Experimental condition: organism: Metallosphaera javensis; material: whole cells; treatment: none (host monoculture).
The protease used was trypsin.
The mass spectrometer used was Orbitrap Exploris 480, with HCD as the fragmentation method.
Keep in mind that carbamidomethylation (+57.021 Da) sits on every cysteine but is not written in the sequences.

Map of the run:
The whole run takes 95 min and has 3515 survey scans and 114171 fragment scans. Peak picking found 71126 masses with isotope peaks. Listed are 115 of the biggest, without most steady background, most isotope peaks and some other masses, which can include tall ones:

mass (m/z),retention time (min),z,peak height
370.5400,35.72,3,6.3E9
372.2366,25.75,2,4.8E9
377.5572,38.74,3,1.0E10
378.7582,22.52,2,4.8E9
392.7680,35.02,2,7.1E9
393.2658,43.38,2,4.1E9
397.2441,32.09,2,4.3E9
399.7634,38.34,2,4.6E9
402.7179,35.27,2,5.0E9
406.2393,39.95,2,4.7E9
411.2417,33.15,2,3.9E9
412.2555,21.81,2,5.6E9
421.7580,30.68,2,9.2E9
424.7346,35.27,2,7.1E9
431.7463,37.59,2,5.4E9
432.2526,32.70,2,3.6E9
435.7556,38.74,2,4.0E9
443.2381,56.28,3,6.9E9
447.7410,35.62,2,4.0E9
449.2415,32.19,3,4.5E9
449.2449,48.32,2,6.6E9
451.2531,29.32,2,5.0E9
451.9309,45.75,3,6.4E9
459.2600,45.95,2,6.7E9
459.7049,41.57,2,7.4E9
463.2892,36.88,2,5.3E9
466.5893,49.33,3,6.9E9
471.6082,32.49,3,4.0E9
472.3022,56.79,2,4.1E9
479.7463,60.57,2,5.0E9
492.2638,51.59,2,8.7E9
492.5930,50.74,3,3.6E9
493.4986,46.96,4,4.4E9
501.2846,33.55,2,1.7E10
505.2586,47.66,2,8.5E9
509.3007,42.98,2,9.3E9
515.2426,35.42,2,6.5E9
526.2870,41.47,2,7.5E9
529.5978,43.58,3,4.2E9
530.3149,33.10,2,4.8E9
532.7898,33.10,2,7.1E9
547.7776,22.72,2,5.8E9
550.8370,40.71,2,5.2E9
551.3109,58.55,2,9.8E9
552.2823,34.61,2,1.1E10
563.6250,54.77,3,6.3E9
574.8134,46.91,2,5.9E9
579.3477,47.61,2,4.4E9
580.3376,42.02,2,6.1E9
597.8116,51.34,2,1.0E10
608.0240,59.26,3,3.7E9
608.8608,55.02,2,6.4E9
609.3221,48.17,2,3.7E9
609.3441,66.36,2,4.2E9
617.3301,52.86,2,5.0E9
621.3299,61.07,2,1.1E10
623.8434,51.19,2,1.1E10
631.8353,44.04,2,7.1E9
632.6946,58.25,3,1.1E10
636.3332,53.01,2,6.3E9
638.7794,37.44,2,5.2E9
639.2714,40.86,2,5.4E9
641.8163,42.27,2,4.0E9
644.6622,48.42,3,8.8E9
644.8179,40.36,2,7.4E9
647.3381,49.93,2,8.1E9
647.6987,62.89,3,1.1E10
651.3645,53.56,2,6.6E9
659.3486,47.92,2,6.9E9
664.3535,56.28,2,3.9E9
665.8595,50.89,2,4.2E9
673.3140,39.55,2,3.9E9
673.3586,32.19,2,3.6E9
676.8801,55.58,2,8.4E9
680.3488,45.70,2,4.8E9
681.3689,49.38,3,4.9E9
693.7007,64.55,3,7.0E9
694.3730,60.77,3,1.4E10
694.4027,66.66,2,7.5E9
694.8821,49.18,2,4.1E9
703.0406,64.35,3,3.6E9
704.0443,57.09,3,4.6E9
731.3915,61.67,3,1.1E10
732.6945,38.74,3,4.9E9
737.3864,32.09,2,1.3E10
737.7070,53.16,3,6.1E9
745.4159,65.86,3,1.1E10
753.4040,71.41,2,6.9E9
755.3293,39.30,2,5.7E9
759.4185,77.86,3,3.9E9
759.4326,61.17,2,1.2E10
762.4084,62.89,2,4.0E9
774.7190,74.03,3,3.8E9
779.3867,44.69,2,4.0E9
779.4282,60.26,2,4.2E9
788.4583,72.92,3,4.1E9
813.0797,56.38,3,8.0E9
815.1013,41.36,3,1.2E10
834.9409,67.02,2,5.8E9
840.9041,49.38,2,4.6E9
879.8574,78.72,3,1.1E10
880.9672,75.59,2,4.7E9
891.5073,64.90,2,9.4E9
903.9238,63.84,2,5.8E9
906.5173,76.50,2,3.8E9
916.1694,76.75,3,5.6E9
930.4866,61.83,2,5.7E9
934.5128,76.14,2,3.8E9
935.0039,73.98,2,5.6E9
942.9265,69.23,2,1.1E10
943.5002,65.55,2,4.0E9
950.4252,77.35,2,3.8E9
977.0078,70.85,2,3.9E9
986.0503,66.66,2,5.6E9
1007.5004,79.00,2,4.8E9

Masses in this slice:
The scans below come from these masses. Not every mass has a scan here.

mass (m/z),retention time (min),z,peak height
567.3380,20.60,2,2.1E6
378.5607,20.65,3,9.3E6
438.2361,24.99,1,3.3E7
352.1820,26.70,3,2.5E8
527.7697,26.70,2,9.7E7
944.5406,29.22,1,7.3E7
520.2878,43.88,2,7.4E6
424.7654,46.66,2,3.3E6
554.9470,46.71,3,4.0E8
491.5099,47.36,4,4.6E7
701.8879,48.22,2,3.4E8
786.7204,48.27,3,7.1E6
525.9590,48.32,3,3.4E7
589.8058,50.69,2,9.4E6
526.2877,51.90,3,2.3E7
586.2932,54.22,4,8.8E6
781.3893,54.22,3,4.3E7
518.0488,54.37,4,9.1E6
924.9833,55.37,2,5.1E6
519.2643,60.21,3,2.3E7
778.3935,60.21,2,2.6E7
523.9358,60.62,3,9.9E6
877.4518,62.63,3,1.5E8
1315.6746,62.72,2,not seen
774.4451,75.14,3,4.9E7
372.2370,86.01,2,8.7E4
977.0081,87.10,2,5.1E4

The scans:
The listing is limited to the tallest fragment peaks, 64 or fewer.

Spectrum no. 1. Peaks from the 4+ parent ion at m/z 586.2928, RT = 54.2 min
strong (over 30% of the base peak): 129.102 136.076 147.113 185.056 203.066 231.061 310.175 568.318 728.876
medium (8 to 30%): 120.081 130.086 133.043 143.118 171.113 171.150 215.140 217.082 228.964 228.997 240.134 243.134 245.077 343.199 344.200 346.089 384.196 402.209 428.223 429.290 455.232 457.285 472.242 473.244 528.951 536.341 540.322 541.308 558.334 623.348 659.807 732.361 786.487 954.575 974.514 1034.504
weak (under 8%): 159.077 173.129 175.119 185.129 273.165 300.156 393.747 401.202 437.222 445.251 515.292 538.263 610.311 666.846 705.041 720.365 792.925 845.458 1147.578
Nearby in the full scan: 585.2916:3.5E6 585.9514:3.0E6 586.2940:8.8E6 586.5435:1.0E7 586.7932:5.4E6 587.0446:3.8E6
Assignment: DDDELGIKPMNCPAHILIYK (0.99)
Annotated peaks: [(129.102, "y1-H2O"), (130.086, "y1-NH3"), (133.043, "imm. C(cam)"), (136.076, "imm. Y"), (147.113, "y1"), (203.066, "a2"), (231.061, "b2"), (300.156, "internal ELG"), (310.175, "y2"), (346.089, "b3"), (393.747, "y6 2+"), (528.951, "y13 3+"), (536.341, "y4"), (623.348, "y16 3+"), (720.365, "y12-NH3 2+"), (728.876, "y12 2+"), (786.487, "y6"), (792.925, "y13 2+"), (954.575, "y8")]

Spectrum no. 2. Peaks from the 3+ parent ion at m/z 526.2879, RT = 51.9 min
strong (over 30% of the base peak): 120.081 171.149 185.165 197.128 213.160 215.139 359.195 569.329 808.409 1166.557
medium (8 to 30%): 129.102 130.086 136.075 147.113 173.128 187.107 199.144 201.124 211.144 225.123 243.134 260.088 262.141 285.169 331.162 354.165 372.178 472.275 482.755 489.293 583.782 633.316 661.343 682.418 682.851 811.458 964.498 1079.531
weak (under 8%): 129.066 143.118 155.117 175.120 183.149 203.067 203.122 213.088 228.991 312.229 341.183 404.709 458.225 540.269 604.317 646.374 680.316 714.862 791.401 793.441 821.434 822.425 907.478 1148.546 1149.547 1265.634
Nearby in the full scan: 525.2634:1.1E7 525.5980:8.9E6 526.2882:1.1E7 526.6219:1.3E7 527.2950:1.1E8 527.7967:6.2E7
Assignment: VLVVSN(deam)GVFGDRWK (0.99)
Annotated peaks: [(120.081, "imm. F"), (129.102, "y1-H2O"), (130.086, "y1-NH3"), (147.113, "y1"), (171.149, "internal VV-CO"), (185.165, "a2"), (187.107, "internal VS"), (199.144, "internal VV"), (203.067, "internal SN(deam)"), (213.160, "b2"), (260.088, "internal SN(deam)G"), (312.229, "b3"), (404.709, "y6 2+"), (482.755, "y8 2+"), (489.293, "y3"), (540.269, "y9 2+"), (583.782, "y10 2+"), (604.317, "y4"), (633.316, "y11 2+"), (661.343, "y5"), (682.851, "y12 2+"), (808.409, "y6"), (907.478, "y7"), (964.498, "y8"), (1079.531, "y9"), (1148.546, "y10-H2O"), (1149.547, "y10-H2O isotope"), (1166.557, "y10"), (1265.634, "y11")]

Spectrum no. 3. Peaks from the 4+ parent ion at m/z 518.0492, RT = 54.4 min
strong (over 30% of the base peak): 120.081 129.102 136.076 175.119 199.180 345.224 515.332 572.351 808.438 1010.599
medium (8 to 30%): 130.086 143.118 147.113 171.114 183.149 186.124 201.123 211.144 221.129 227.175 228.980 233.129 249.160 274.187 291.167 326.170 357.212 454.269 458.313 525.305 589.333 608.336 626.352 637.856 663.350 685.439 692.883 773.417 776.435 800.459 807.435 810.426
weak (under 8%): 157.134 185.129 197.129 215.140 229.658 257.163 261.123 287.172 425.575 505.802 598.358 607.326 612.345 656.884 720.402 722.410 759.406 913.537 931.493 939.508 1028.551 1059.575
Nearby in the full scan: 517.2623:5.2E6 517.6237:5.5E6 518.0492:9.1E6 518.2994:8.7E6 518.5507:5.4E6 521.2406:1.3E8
Assignment: KIDPATFTGKPIDLGGLAVR (0.99)
Annotated peaks: [(120.081, "imm. F"), (143.118, "internal LG-CO"), (157.134, "internal LA-CO"), (171.114, "internal LG"), (175.119, "y1"), (183.149, "internal PI-CO"), (185.129, "internal LA"), (186.124, "internal GK"), (211.144, "internal PI"), (229.658, "y4 2+"), (257.163, "y2-NH3"), (274.187, "y2"), (287.172, "internal TGK"), (326.170, "internal IDP"), (345.224, "y3"), (357.212, "b3"), (454.269, "b4"), (458.313, "y4"), (505.802, "y10 2+"), (515.332, "y5"), (525.305, "b5"), (572.351, "y6"), (598.358, "y12 2+"), (608.336, "b6-H2O"), (626.352, "b6"), (685.439, "y7"), (692.883, "b13 2+"), (722.410, "y14 2+"), (773.417, "b7"), (800.459, "y8"), (913.537, "y9"), (931.493, "b9"), (939.508, "b19-NH3 2+"), (1010.599, "y10"), (1059.575, "b10")]

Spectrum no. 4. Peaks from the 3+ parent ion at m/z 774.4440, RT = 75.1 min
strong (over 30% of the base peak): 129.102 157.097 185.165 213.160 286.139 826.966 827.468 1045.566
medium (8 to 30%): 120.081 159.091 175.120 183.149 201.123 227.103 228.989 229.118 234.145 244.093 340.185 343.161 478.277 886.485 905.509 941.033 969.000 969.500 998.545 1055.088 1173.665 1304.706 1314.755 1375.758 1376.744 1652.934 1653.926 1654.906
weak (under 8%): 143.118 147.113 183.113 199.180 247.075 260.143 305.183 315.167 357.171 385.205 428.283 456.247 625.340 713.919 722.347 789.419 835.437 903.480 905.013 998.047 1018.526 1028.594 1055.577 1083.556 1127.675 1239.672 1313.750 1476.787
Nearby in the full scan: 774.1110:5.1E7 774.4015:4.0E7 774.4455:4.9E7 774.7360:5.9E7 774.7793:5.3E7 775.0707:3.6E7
Assignment: VLLDAGVPEIWIKPILEEASK isolated at M+1 (0.99)
Annotated peaks: [(129.102, "y1-H2O"), (147.113, "y1"), (159.091, "imm. W"), (185.165, "a2"), (213.160, "b2"), (234.145, "y2"), (244.093, "internal DAG"), (305.183, "y3"), (340.185, "internal PEI"), (343.161, "internal DAGV"), (713.919, "y12 2+"), (826.966, "y14 2+"), (827.468, "y14 2+ isotope"), (886.485, "y8"), (905.013, "y16 2+"), (905.509, "y16 2+ isotope"), (998.047, "y18 2+"), (998.545, "y18 2+ isotope"), (1127.675, "y10"), (1313.750, "y11"), (1314.755, "y11 isotope"), (1652.934, "y14"), (1653.926, "y14 isotope")]

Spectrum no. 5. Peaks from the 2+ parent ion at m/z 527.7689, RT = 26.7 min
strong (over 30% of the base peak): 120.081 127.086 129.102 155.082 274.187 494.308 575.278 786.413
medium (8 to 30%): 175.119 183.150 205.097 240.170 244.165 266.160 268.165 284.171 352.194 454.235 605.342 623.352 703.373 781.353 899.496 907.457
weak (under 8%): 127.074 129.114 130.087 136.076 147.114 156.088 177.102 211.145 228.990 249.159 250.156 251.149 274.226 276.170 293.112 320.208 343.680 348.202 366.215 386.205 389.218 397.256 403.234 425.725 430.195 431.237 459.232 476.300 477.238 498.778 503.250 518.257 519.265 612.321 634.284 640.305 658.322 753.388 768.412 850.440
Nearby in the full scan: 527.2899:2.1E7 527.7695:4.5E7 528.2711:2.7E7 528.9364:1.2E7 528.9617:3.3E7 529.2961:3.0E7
Assignment: FGFKGEDVR (0.99)
Annotated peaks: [(120.081, "imm. F"), (129.114, "imm. R"), (175.119, "y1"), (177.102, "a2"), (205.097, "b2"), (274.187, "y2"), (343.680, "y6-NH3 2+"), (352.194, "y6 2+"), (389.218, "y3"), (425.725, "y7 2+"), (430.195, "internal KGED"), (454.235, "y8 2+"), (518.257, "y4"), (575.278, "y5"), (703.373, "y6"), (781.353, "b7"), (850.440, "y7"), (907.457, "y8")]

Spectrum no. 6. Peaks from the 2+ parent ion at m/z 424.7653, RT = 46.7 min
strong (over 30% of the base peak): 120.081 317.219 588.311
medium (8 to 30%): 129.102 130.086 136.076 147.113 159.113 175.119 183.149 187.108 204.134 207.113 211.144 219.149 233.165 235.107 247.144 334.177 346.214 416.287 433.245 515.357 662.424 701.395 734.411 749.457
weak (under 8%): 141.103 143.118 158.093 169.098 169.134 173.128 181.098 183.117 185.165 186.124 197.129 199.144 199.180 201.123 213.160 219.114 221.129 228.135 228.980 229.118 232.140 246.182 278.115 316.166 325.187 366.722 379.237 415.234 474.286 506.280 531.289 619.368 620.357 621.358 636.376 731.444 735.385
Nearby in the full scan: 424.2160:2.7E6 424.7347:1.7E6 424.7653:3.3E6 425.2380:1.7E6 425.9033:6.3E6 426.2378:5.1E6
Assignment: VSFVVLGK (0.99)
Annotated peaks: [(120.081, "imm. F"), (129.102, "y1-H2O"), (130.086, "y1-NH3"), (147.113, "y1"), (159.113, "a2"), (169.098, "b2-H2O"), (185.165, "internal VL-CO"), (186.124, "y2-H2O"), (187.108, "b2"), (199.144, "internal VV"), (204.134, "y2"), (207.113, "internal SF-CO"), (213.160, "internal VL"), (219.149, "internal FV-CO"), (235.107, "internal SF"), (247.144, "internal FV"), (316.166, "b3-H2O"), (317.219, "y3"), (334.177, "b3"), (346.214, "internal FVV"), (366.722, "y7-NH3 2+"), (415.234, "b4-H2O"), (416.287, "y4"), (433.245, "b4"), (515.357, "y5"), (662.424, "y6"), (731.444, "y7-H2O"), (749.457, "y7")]

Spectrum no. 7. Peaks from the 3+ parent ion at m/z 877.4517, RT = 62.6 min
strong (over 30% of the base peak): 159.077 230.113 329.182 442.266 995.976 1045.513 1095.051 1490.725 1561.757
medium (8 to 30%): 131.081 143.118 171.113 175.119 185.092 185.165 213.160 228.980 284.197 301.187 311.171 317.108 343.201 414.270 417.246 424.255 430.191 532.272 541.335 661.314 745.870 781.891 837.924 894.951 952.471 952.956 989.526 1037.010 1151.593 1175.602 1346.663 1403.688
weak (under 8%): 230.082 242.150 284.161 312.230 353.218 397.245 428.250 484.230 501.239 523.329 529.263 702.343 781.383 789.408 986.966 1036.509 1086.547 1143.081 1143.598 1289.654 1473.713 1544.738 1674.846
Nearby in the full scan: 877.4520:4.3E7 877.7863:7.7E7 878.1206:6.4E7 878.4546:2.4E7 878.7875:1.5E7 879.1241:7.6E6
Assignment: SAAVVVVSDNLATGGNWISKEDLER (0.99)
Annotated peaks: [(131.081, "a2"), (143.118, "internal AV-CO"), (159.077, "b2"), (171.113, "internal AV"), (175.119, "y1"), (230.113, "b3"), (242.150, "internal AAV"), (301.187, "a4"), (311.171, "b4-H2O"), (317.108, "internal SDN"), (329.182, "b4"), (417.246, "y3"), (428.250, "b5"), (430.191, "internal SDNL"), (532.272, "y4"), (661.314, "y5"), (702.343, "y12 2+"), (789.408, "y6"), (989.526, "y8"), (1143.081, "y21-NH3 2+"), (1151.593, "y21 2+"), (1175.602, "y9"), (1289.654, "y10"), (1346.663, "y11"), (1403.688, "y12")]

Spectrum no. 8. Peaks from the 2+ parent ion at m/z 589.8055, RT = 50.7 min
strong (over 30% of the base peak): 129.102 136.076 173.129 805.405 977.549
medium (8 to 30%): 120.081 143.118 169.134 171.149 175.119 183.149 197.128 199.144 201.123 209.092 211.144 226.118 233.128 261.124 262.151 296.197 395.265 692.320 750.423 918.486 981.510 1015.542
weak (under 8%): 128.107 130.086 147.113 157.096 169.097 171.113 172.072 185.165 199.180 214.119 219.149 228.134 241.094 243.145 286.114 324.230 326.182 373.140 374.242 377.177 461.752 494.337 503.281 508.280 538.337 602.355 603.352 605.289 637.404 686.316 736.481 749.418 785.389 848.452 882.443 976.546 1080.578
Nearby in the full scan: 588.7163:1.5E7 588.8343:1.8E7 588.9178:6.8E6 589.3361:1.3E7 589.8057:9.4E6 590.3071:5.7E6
Assignment: YPILSLDDSR (0.99)
Annotated peaks: [(136.076, "imm. Y"), (175.119, "y1"), (233.128, "a2"), (261.124, "b2"), (262.151, "y2"), (324.230, "internal PIL"), (377.177, "y3"), (508.280, "y9 2+"), (605.289, "y5"), (692.320, "y6"), (805.405, "y7"), (918.486, "y8"), (1015.542, "y9")]

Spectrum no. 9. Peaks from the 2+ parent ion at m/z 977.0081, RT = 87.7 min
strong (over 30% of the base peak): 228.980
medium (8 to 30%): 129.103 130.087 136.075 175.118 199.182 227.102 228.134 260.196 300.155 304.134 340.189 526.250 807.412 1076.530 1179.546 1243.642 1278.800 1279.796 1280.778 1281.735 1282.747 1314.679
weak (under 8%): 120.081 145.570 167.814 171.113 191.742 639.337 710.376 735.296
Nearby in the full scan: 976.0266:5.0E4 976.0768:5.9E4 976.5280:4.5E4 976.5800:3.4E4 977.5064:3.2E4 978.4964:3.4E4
Assignment: no reliable match

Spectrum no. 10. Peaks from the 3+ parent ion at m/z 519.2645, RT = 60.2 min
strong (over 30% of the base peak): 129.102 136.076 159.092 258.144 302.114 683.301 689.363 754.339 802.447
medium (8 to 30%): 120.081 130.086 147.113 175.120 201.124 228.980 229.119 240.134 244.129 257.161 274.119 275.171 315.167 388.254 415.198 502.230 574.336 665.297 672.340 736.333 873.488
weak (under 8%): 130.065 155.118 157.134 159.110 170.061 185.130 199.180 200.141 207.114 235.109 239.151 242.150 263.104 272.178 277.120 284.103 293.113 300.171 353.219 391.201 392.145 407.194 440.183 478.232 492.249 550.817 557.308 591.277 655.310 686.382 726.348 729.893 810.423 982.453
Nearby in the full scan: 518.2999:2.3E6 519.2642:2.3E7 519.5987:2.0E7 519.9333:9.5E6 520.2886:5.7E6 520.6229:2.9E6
Assignment: KDFEYALDWLQK (0.99)
Annotated peaks: [(120.081, "imm. F"), (129.102, "y1-H2O"), (130.086, "y1-NH3"), (136.076, "imm. Y"), (147.113, "y1"), (157.134, "internal AL-CO"), (159.092, "imm. W"), (185.130, "internal AL"), (201.124, "internal LD-CO"), (207.114, "internal YA-CO"), (229.119, "internal LD"), (235.109, "internal YA"), (242.150, "internal LQ"), (244.129, "b2"), (257.161, "y2-H2O"), (258.144, "y2-NH3"), (263.104, "internal DF"), (272.178, "internal WL-CO"), (274.119, "internal DW-CO"), (275.171, "y2"), (277.120, "internal FE"), (293.113, "internal EY"), (300.171, "internal WL"), (302.114, "internal DW"), (388.254, "y3"), (391.201, "b3"), (392.145, "internal DFE"), (415.198, "internal LDW"), (440.183, "internal FEY"), (502.230, "b4-H2O"), (557.308, "y4-NH3"), (574.336, "y4"), (655.310, "a5"), (665.297, "b5-H2O"), (672.340, "y5-NH3"), (683.301, "b5"), (689.363, "y5"), (726.348, "a6"), (736.333, "b6-H2O"), (754.339, "b6"), (802.447, "y6"), (873.488, "y7"), (982.453, "b8")]

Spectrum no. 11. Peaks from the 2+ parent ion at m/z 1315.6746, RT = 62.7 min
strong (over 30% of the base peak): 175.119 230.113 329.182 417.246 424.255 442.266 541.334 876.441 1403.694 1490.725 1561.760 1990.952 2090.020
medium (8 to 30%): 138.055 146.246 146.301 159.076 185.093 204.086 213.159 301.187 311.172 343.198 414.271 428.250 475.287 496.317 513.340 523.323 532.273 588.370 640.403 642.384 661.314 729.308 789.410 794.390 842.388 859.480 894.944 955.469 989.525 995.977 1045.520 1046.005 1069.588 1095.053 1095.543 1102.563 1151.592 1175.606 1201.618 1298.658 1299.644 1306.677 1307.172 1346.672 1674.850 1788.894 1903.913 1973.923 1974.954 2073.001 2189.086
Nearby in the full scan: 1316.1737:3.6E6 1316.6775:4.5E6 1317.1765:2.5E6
Same neutral mass as scan 7, at another charge and at about the same time. Recurring here: scan 7's y4, y5, y6, y8, y9, y11, y12 and y21 2+.
Assignment: SAAVVVVSDNLATGGNWISKEDLER (0.99)
Annotated peaks: [(159.076, "b2"), (175.119, "y1"), (230.113, "b3"), (301.187, "a4"), (311.172, "b4-H2O"), (329.182, "b4"), (343.198, "internal LATG"), (417.246, "y3"), (428.250, "b5"), (532.273, "y4"), (661.314, "y5"), (789.410, "y6"), (876.441, "y7"), (989.525, "y8"), (1151.592, "y21 2+"), (1175.606, "y9"), (1306.677, "precursor-H2O 2+"), (1307.172, "precursor-NH3 2+"), (1346.672, "y11"), (1403.694, "y12")]

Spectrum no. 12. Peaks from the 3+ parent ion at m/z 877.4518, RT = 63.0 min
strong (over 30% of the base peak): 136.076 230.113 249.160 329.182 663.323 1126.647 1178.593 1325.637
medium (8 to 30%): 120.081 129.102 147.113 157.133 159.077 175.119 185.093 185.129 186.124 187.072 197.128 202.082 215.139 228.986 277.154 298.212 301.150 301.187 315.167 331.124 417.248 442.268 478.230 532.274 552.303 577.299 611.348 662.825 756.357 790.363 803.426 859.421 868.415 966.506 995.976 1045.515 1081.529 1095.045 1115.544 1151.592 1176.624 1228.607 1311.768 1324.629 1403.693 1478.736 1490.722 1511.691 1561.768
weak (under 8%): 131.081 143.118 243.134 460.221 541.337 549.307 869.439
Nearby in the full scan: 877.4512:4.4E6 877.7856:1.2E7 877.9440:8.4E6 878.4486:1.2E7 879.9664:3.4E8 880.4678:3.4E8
The same precursor as scan 7 and at about the same time. The peaks in common include that scan's b2, b3, b4, y1, y3, y4, y12 and y21 2+.
Assignment: SAAVVVVSDNLATGGNWISKEDLER (0.90)
Annotated peaks: [(131.081, "a2"), (159.077, "b2"), (175.119, "y1"), (230.113, "b3"), (301.187, "a4"), (329.182, "b4"), (417.248, "y3"), (532.274, "y4"), (859.421, "y7-NH3"), (1151.592, "y21 2+"), (1403.693, "y12")]

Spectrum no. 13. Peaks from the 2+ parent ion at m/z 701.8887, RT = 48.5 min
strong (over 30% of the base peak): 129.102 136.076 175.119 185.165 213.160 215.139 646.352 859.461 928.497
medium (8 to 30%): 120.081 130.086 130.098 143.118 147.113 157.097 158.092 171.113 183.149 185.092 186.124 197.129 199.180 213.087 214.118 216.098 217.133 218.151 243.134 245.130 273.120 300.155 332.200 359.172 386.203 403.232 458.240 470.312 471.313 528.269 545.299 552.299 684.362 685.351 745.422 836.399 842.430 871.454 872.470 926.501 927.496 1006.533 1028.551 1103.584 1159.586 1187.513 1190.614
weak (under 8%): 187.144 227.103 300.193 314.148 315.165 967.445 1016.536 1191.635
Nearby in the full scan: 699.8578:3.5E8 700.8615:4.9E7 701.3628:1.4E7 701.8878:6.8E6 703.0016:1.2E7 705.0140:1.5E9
Assignment: no reliable match

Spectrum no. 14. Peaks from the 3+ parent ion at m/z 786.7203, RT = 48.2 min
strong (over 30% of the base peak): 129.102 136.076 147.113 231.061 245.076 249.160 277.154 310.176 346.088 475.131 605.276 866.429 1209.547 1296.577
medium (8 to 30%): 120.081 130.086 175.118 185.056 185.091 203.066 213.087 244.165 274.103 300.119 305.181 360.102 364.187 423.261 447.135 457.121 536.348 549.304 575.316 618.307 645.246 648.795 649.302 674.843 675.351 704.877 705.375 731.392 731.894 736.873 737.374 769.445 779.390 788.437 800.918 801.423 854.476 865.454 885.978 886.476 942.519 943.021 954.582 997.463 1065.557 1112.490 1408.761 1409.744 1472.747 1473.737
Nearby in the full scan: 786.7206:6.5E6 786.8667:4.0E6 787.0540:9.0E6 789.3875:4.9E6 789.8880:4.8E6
Compared with scan 1, the neutral mass is about 16.00 Da heavier. Shared peaks include scan 1's b2, b3, y1, y2, y4 and y8. Shifted by that mass, divided by the ion's charge: scan 1's y12 2+ to 736.873, y13 2+ to 800.918.
Assignment: DDDELGIKPM(ox)NCPAHILIYK (0.99)
Annotated peaks: [(129.102, "y1-H2O"), (130.086, "y1-NH3"), (136.076, "imm. Y"), (147.113, "y1"), (203.066, "a2"), (231.061, "b2"), (310.176, "y2"), (346.088, "b3"), (360.102, "internal DDE"), (423.261, "y3"), (447.135, "a4"), (457.121, "b4-H2O"), (475.131, "b4"), (536.348, "y4"), (549.304, "y9-NH3 2+"), (645.246, "b6"), (704.877, "y12-CH4SO 2+"), (705.375, "y12-CH4SO 2+ isotope"), (736.873, "y12 2+"), (737.374, "y12 2+ isotope"), (800.918, "y13 2+"), (801.423, "y13 2+ isotope"), (885.978, "y15 2+"), (942.519, "y16 2+"), (943.021, "y16 2+ isotope"), (954.582, "y8"), (1112.490, "b10-H2O"), (1472.747, "y12")]

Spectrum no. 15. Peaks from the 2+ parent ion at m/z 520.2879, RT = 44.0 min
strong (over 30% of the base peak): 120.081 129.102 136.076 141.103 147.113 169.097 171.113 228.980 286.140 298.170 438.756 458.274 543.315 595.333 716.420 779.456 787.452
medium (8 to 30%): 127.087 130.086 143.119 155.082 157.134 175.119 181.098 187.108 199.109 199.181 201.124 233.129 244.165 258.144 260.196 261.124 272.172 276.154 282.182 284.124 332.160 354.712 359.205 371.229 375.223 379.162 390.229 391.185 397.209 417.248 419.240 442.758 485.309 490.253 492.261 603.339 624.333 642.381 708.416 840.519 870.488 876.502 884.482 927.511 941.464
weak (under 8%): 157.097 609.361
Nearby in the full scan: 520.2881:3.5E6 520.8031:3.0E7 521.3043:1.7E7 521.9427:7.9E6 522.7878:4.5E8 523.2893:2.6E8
Assignment: YPAIHVSPR (0.99)
Annotated peaks: [(136.076, "imm. Y"), (175.119, "y1"), (233.129, "a2"), (261.124, "b2"), (272.172, "y2"), (282.182, "internal PAI"), (298.170, "y5 2+"), (332.160, "b3"), (354.712, "y6 2+"), (359.205, "y3"), (390.229, "y7 2+"), (419.240, "internal PAIH"), (438.756, "y8 2+"), (458.274, "y4"), (595.333, "y5"), (708.416, "y6"), (779.456, "y7"), (876.502, "y8")]

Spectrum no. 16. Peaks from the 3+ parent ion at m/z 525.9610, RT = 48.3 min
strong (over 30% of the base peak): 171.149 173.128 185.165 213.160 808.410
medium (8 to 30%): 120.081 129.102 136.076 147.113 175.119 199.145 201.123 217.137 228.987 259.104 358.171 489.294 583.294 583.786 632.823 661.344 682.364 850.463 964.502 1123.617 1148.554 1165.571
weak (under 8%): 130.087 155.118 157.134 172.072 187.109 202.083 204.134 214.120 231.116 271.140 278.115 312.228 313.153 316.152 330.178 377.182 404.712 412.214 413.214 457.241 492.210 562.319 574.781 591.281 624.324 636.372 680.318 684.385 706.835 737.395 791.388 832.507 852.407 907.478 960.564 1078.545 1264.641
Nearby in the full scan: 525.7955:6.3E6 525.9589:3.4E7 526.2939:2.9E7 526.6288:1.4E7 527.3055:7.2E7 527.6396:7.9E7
Compared with scan 2, this peptide measures about 0.98 Da lighter. The peaks in common include scan 2's b3, y1, y3, y5, y6, y6 2+, y7 and y8. Shifted by that mass, divided by the ion's charge: that scan's y9 to 1078.545, y10 to 1165.571, y10 2+ to 583.294, y11 to 1264.641, y11 2+ to 632.823.
Assignment: VLVVSNGVFGDRWK (0.99)
Annotated peaks: [(120.081, "imm. F"), (129.102, "y1-H2O"), (130.087, "y1-NH3"), (147.113, "y1"), (171.149, "internal VV-CO"), (172.072, "internal NG"), (185.165, "a2"), (187.109, "internal VS"), (199.145, "internal VV"), (202.083, "internal SN"), (213.160, "b2"), (259.104, "internal SNG"), (271.140, "internal NGV"), (312.228, "b3"), (358.171, "internal VSNG"), (404.712, "y6 2+"), (489.294, "y3"), (574.781, "y10-NH3 2+"), (583.294, "y10 2+"), (632.823, "y11 2+"), (661.344, "y5"), (682.364, "y12 2+"), (791.388, "y6-NH3"), (808.410, "y6"), (907.478, "y7"), (964.502, "y8"), (1078.545, "y9"), (1148.554, "y10-NH3"), (1165.571, "y10"), (1264.641, "y11")]

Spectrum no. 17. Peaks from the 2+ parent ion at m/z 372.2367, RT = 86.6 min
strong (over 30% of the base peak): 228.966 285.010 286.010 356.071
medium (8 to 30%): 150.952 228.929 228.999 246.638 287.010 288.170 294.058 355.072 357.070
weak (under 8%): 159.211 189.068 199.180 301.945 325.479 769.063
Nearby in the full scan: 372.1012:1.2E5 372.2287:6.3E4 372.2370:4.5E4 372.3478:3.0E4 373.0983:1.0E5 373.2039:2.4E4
Assignment: no peptide assigned

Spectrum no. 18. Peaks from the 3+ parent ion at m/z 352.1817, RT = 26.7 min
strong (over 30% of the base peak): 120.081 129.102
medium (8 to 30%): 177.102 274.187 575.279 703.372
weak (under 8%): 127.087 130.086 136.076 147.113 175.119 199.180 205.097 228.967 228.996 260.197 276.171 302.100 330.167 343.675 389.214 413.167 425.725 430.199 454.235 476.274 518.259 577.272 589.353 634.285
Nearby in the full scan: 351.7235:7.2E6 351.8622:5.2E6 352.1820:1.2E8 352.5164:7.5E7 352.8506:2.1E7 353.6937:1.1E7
The same neutral mass as scan 5, in a different charge state and at about the same time. Recurring here: scan 5's y1, y2, y3, y4, y5, y6, y7 2+ and y8 2+.
Assignment: FGFKGEDVR (0.99)
Annotated peaks: [(120.081, "imm. F"), (175.119, "y1"), (177.102, "a2"), (205.097, "b2"), (274.187, "y2"), (276.171, "internal FK"), (302.100, "internal GED"), (343.675, "y6-NH3 2+"), (389.214, "y3"), (425.725, "y7 2+"), (454.235, "y8 2+"), (518.259, "y4"), (575.279, "y5"), (703.372, "y6")]

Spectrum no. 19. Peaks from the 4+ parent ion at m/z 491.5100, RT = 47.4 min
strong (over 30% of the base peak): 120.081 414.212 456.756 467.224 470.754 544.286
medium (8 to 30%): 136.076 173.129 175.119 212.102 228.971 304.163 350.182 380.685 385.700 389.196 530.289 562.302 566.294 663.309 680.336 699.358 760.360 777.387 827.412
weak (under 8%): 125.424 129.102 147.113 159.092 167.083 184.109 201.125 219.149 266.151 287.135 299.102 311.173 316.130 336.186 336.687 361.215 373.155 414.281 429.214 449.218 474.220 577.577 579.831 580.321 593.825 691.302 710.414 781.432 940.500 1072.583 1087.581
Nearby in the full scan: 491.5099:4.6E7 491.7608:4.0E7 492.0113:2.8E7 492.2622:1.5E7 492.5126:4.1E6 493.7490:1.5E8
Assignment: RYELHAGVFIPNVYER (0.99)
Annotated peaks: [(120.081, "imm. F"), (136.076, "imm. Y"), (175.119, "y1"), (184.109, "internal PN-CO"), (212.102, "internal PN"), (287.135, "y2-NH3"), (304.163, "y2"), (311.173, "internal PNV"), (350.182, "b5 2+"), (380.685, "y6-NH3 2+"), (385.700, "b6 2+"), (389.196, "y6 2+"), (414.212, "b7 2+"), (449.218, "b3"), (467.224, "y3"), (544.286, "b4-H2O"), (562.302, "b4"), (566.294, "y4"), (593.825, "b10 2+"), (663.309, "y5-NH3"), (680.336, "y5"), (699.358, "b5"), (760.360, "y6-NH3"), (777.387, "y6"), (827.412, "b7")]

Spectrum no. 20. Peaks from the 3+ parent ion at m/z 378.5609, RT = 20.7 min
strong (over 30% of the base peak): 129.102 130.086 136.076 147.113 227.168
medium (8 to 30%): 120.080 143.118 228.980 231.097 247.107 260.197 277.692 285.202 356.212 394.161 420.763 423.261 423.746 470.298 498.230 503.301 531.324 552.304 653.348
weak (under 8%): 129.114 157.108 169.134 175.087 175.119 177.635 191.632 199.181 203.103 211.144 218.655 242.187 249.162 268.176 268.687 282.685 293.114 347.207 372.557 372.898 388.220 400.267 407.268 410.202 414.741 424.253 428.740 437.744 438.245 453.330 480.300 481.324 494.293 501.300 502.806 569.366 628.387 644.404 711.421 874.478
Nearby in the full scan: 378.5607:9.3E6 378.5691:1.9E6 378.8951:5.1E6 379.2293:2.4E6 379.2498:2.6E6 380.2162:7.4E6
Assignment: RKPVTEYLK (0.99)
Annotated peaks: [(129.102, "y1-H2O"), (129.114, "a1"), (130.086, "y1-NH3"), (136.076, "imm. Y"), (147.113, "y1"), (191.632, "b3 2+"), (242.187, "y2-H2O"), (260.197, "y2"), (268.176, "b2-NH3"), (282.685, "b5-H2O 2+"), (285.202, "b2"), (347.207, "b6-H2O 2+"), (356.212, "b6 2+"), (372.557, "precursor-H2O 3+"), (394.161, "internal TEY"), (423.261, "y3"), (428.740, "b7-H2O 2+"), (437.744, "b7 2+"), (438.245, "b7 2+ isotope"), (453.330, "a4"), (481.324, "b4"), (494.293, "b8 2+"), (552.304, "y4"), (653.348, "y5"), (711.421, "b6"), (874.478, "b7")]

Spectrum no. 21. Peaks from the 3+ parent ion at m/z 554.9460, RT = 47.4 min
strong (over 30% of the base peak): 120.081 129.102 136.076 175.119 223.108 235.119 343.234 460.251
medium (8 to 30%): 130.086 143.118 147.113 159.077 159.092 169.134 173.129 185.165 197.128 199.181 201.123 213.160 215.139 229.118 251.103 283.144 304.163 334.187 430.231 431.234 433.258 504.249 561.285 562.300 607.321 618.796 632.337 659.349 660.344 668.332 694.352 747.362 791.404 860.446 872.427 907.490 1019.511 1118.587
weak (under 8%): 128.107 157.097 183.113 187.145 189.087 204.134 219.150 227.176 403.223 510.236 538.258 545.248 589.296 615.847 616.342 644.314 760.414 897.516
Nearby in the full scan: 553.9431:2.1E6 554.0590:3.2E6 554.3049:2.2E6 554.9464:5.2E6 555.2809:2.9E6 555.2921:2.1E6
Assignment: FYPHVVEPSFGVER (0.99)
Annotated peaks: [(120.081, "imm. F"), (136.076, "imm. Y"), (175.119, "y1"), (283.144, "a2"), (304.163, "y2"), (334.187, "internal PHV"), (403.223, "y3"), (433.258, "internal PHVV"), (460.251, "y4"), (545.248, "b4"), (562.300, "internal PHVVE"), (607.321, "y5"), (644.314, "b5"), (659.349, "internal PHVVEP"), (668.332, "y12-NH3 2+"), (694.352, "y6"), (791.404, "y7"), (872.427, "b7"), (1019.511, "y9"), (1118.587, "y10")]

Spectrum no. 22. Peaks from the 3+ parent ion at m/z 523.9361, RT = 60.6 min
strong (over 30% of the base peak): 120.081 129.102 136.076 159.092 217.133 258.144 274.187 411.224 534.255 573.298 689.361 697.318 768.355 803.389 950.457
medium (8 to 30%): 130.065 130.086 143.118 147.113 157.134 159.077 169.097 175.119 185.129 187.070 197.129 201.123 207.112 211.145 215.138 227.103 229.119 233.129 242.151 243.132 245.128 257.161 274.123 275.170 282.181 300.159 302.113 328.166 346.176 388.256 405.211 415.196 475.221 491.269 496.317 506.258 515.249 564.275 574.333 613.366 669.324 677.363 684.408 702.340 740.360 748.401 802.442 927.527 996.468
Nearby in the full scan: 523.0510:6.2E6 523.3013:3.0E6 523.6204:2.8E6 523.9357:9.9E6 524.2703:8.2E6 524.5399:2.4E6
Assignment: unidentified

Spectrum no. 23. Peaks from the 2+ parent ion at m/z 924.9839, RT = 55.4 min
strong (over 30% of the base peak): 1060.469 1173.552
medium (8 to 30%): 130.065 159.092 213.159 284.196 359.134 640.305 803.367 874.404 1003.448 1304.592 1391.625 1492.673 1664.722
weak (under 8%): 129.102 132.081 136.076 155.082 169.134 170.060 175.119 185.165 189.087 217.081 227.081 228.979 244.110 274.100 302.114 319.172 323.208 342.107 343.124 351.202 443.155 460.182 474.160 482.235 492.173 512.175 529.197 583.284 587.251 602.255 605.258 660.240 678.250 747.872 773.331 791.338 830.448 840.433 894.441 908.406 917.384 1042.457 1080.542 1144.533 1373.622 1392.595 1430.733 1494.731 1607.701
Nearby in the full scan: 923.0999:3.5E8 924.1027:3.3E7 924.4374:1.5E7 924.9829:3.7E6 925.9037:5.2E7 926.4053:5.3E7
Assignment: VIAAPGPVSYPMIASTM(ox)K (0.80); VIAAPGPVSYPM(ox)IASTMK (0.10)
The fragments leave the site open.
Annotated peaks (best match): [(129.102, "y1-H2O"), (136.076, "imm. Y"), (185.165, "a2"), (213.159, "b2"), (284.196, "b3"), (747.872, "y14 2+"), (830.448, "y8-CH4SO"), (894.441, "y8"), (1080.542, "y10-CH4SO"), (1144.533, "y10"), (1430.733, "y14-CH4SO"), (1494.731, "y14")]
Another precursor seems to contribute: WGDTSMIGEAYGTYGSR, 2+, precursor 925.90. Ions: y1 175.119, b2 244.110, y3 319.172, b3 359.134, b4 460.182, y4 482.235, y5 583.284, y6 640.305, b6 678.250, b7 791.338, y7 803.367, y8 874.404, y9 1003.448, y10 1060.469, y11 1173.552, y12 1304.592, y13 1391.625, y14 1492.673, y15 1607.701, y16 1664.722

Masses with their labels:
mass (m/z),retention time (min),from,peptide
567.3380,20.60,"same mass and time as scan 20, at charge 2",RKPVTEYLK
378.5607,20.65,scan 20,RKPVTEYLK
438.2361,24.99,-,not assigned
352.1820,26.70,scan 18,FGFKGEDVR
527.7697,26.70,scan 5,FGFKGEDVR
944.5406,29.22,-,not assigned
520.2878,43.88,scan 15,YPAIHVSPR
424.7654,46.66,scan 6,VSFVVLGK
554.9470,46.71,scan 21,FYPHVVEPSFGVER
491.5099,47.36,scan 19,RYELHAGVFIPNVYER
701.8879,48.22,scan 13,not assigned
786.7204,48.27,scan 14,DDDELGIKPM(ox)NCPAHILIYK
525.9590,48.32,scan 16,VLVVSNGVFGDRWK
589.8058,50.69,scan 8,YPILSLDDSR
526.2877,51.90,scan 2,VLVVSN(deam)GVFGDRWK
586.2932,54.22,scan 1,DDDELGIKPMNCPAHILIYK
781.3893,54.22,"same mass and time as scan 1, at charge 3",DDDELGIKPMNCPAHILIYK
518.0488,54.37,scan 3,KIDPATFTGKPIDLGGLAVR
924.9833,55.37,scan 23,VIAAPGPVSYPMIASTM(ox)K (site uncertain)
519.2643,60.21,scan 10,KDFEYALDWLQK
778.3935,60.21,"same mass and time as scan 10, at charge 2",KDFEYALDWLQK
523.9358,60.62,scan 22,not assigned
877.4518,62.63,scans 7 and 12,SAAVVVVSDNLATGGNWISKEDLER
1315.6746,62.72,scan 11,SAAVVVVSDNLATGGNWISKEDLER
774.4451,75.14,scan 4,VLLDAGVPEIWIKPILEEASK isolated at M+1
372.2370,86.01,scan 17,not assigned
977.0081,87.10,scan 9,not assigned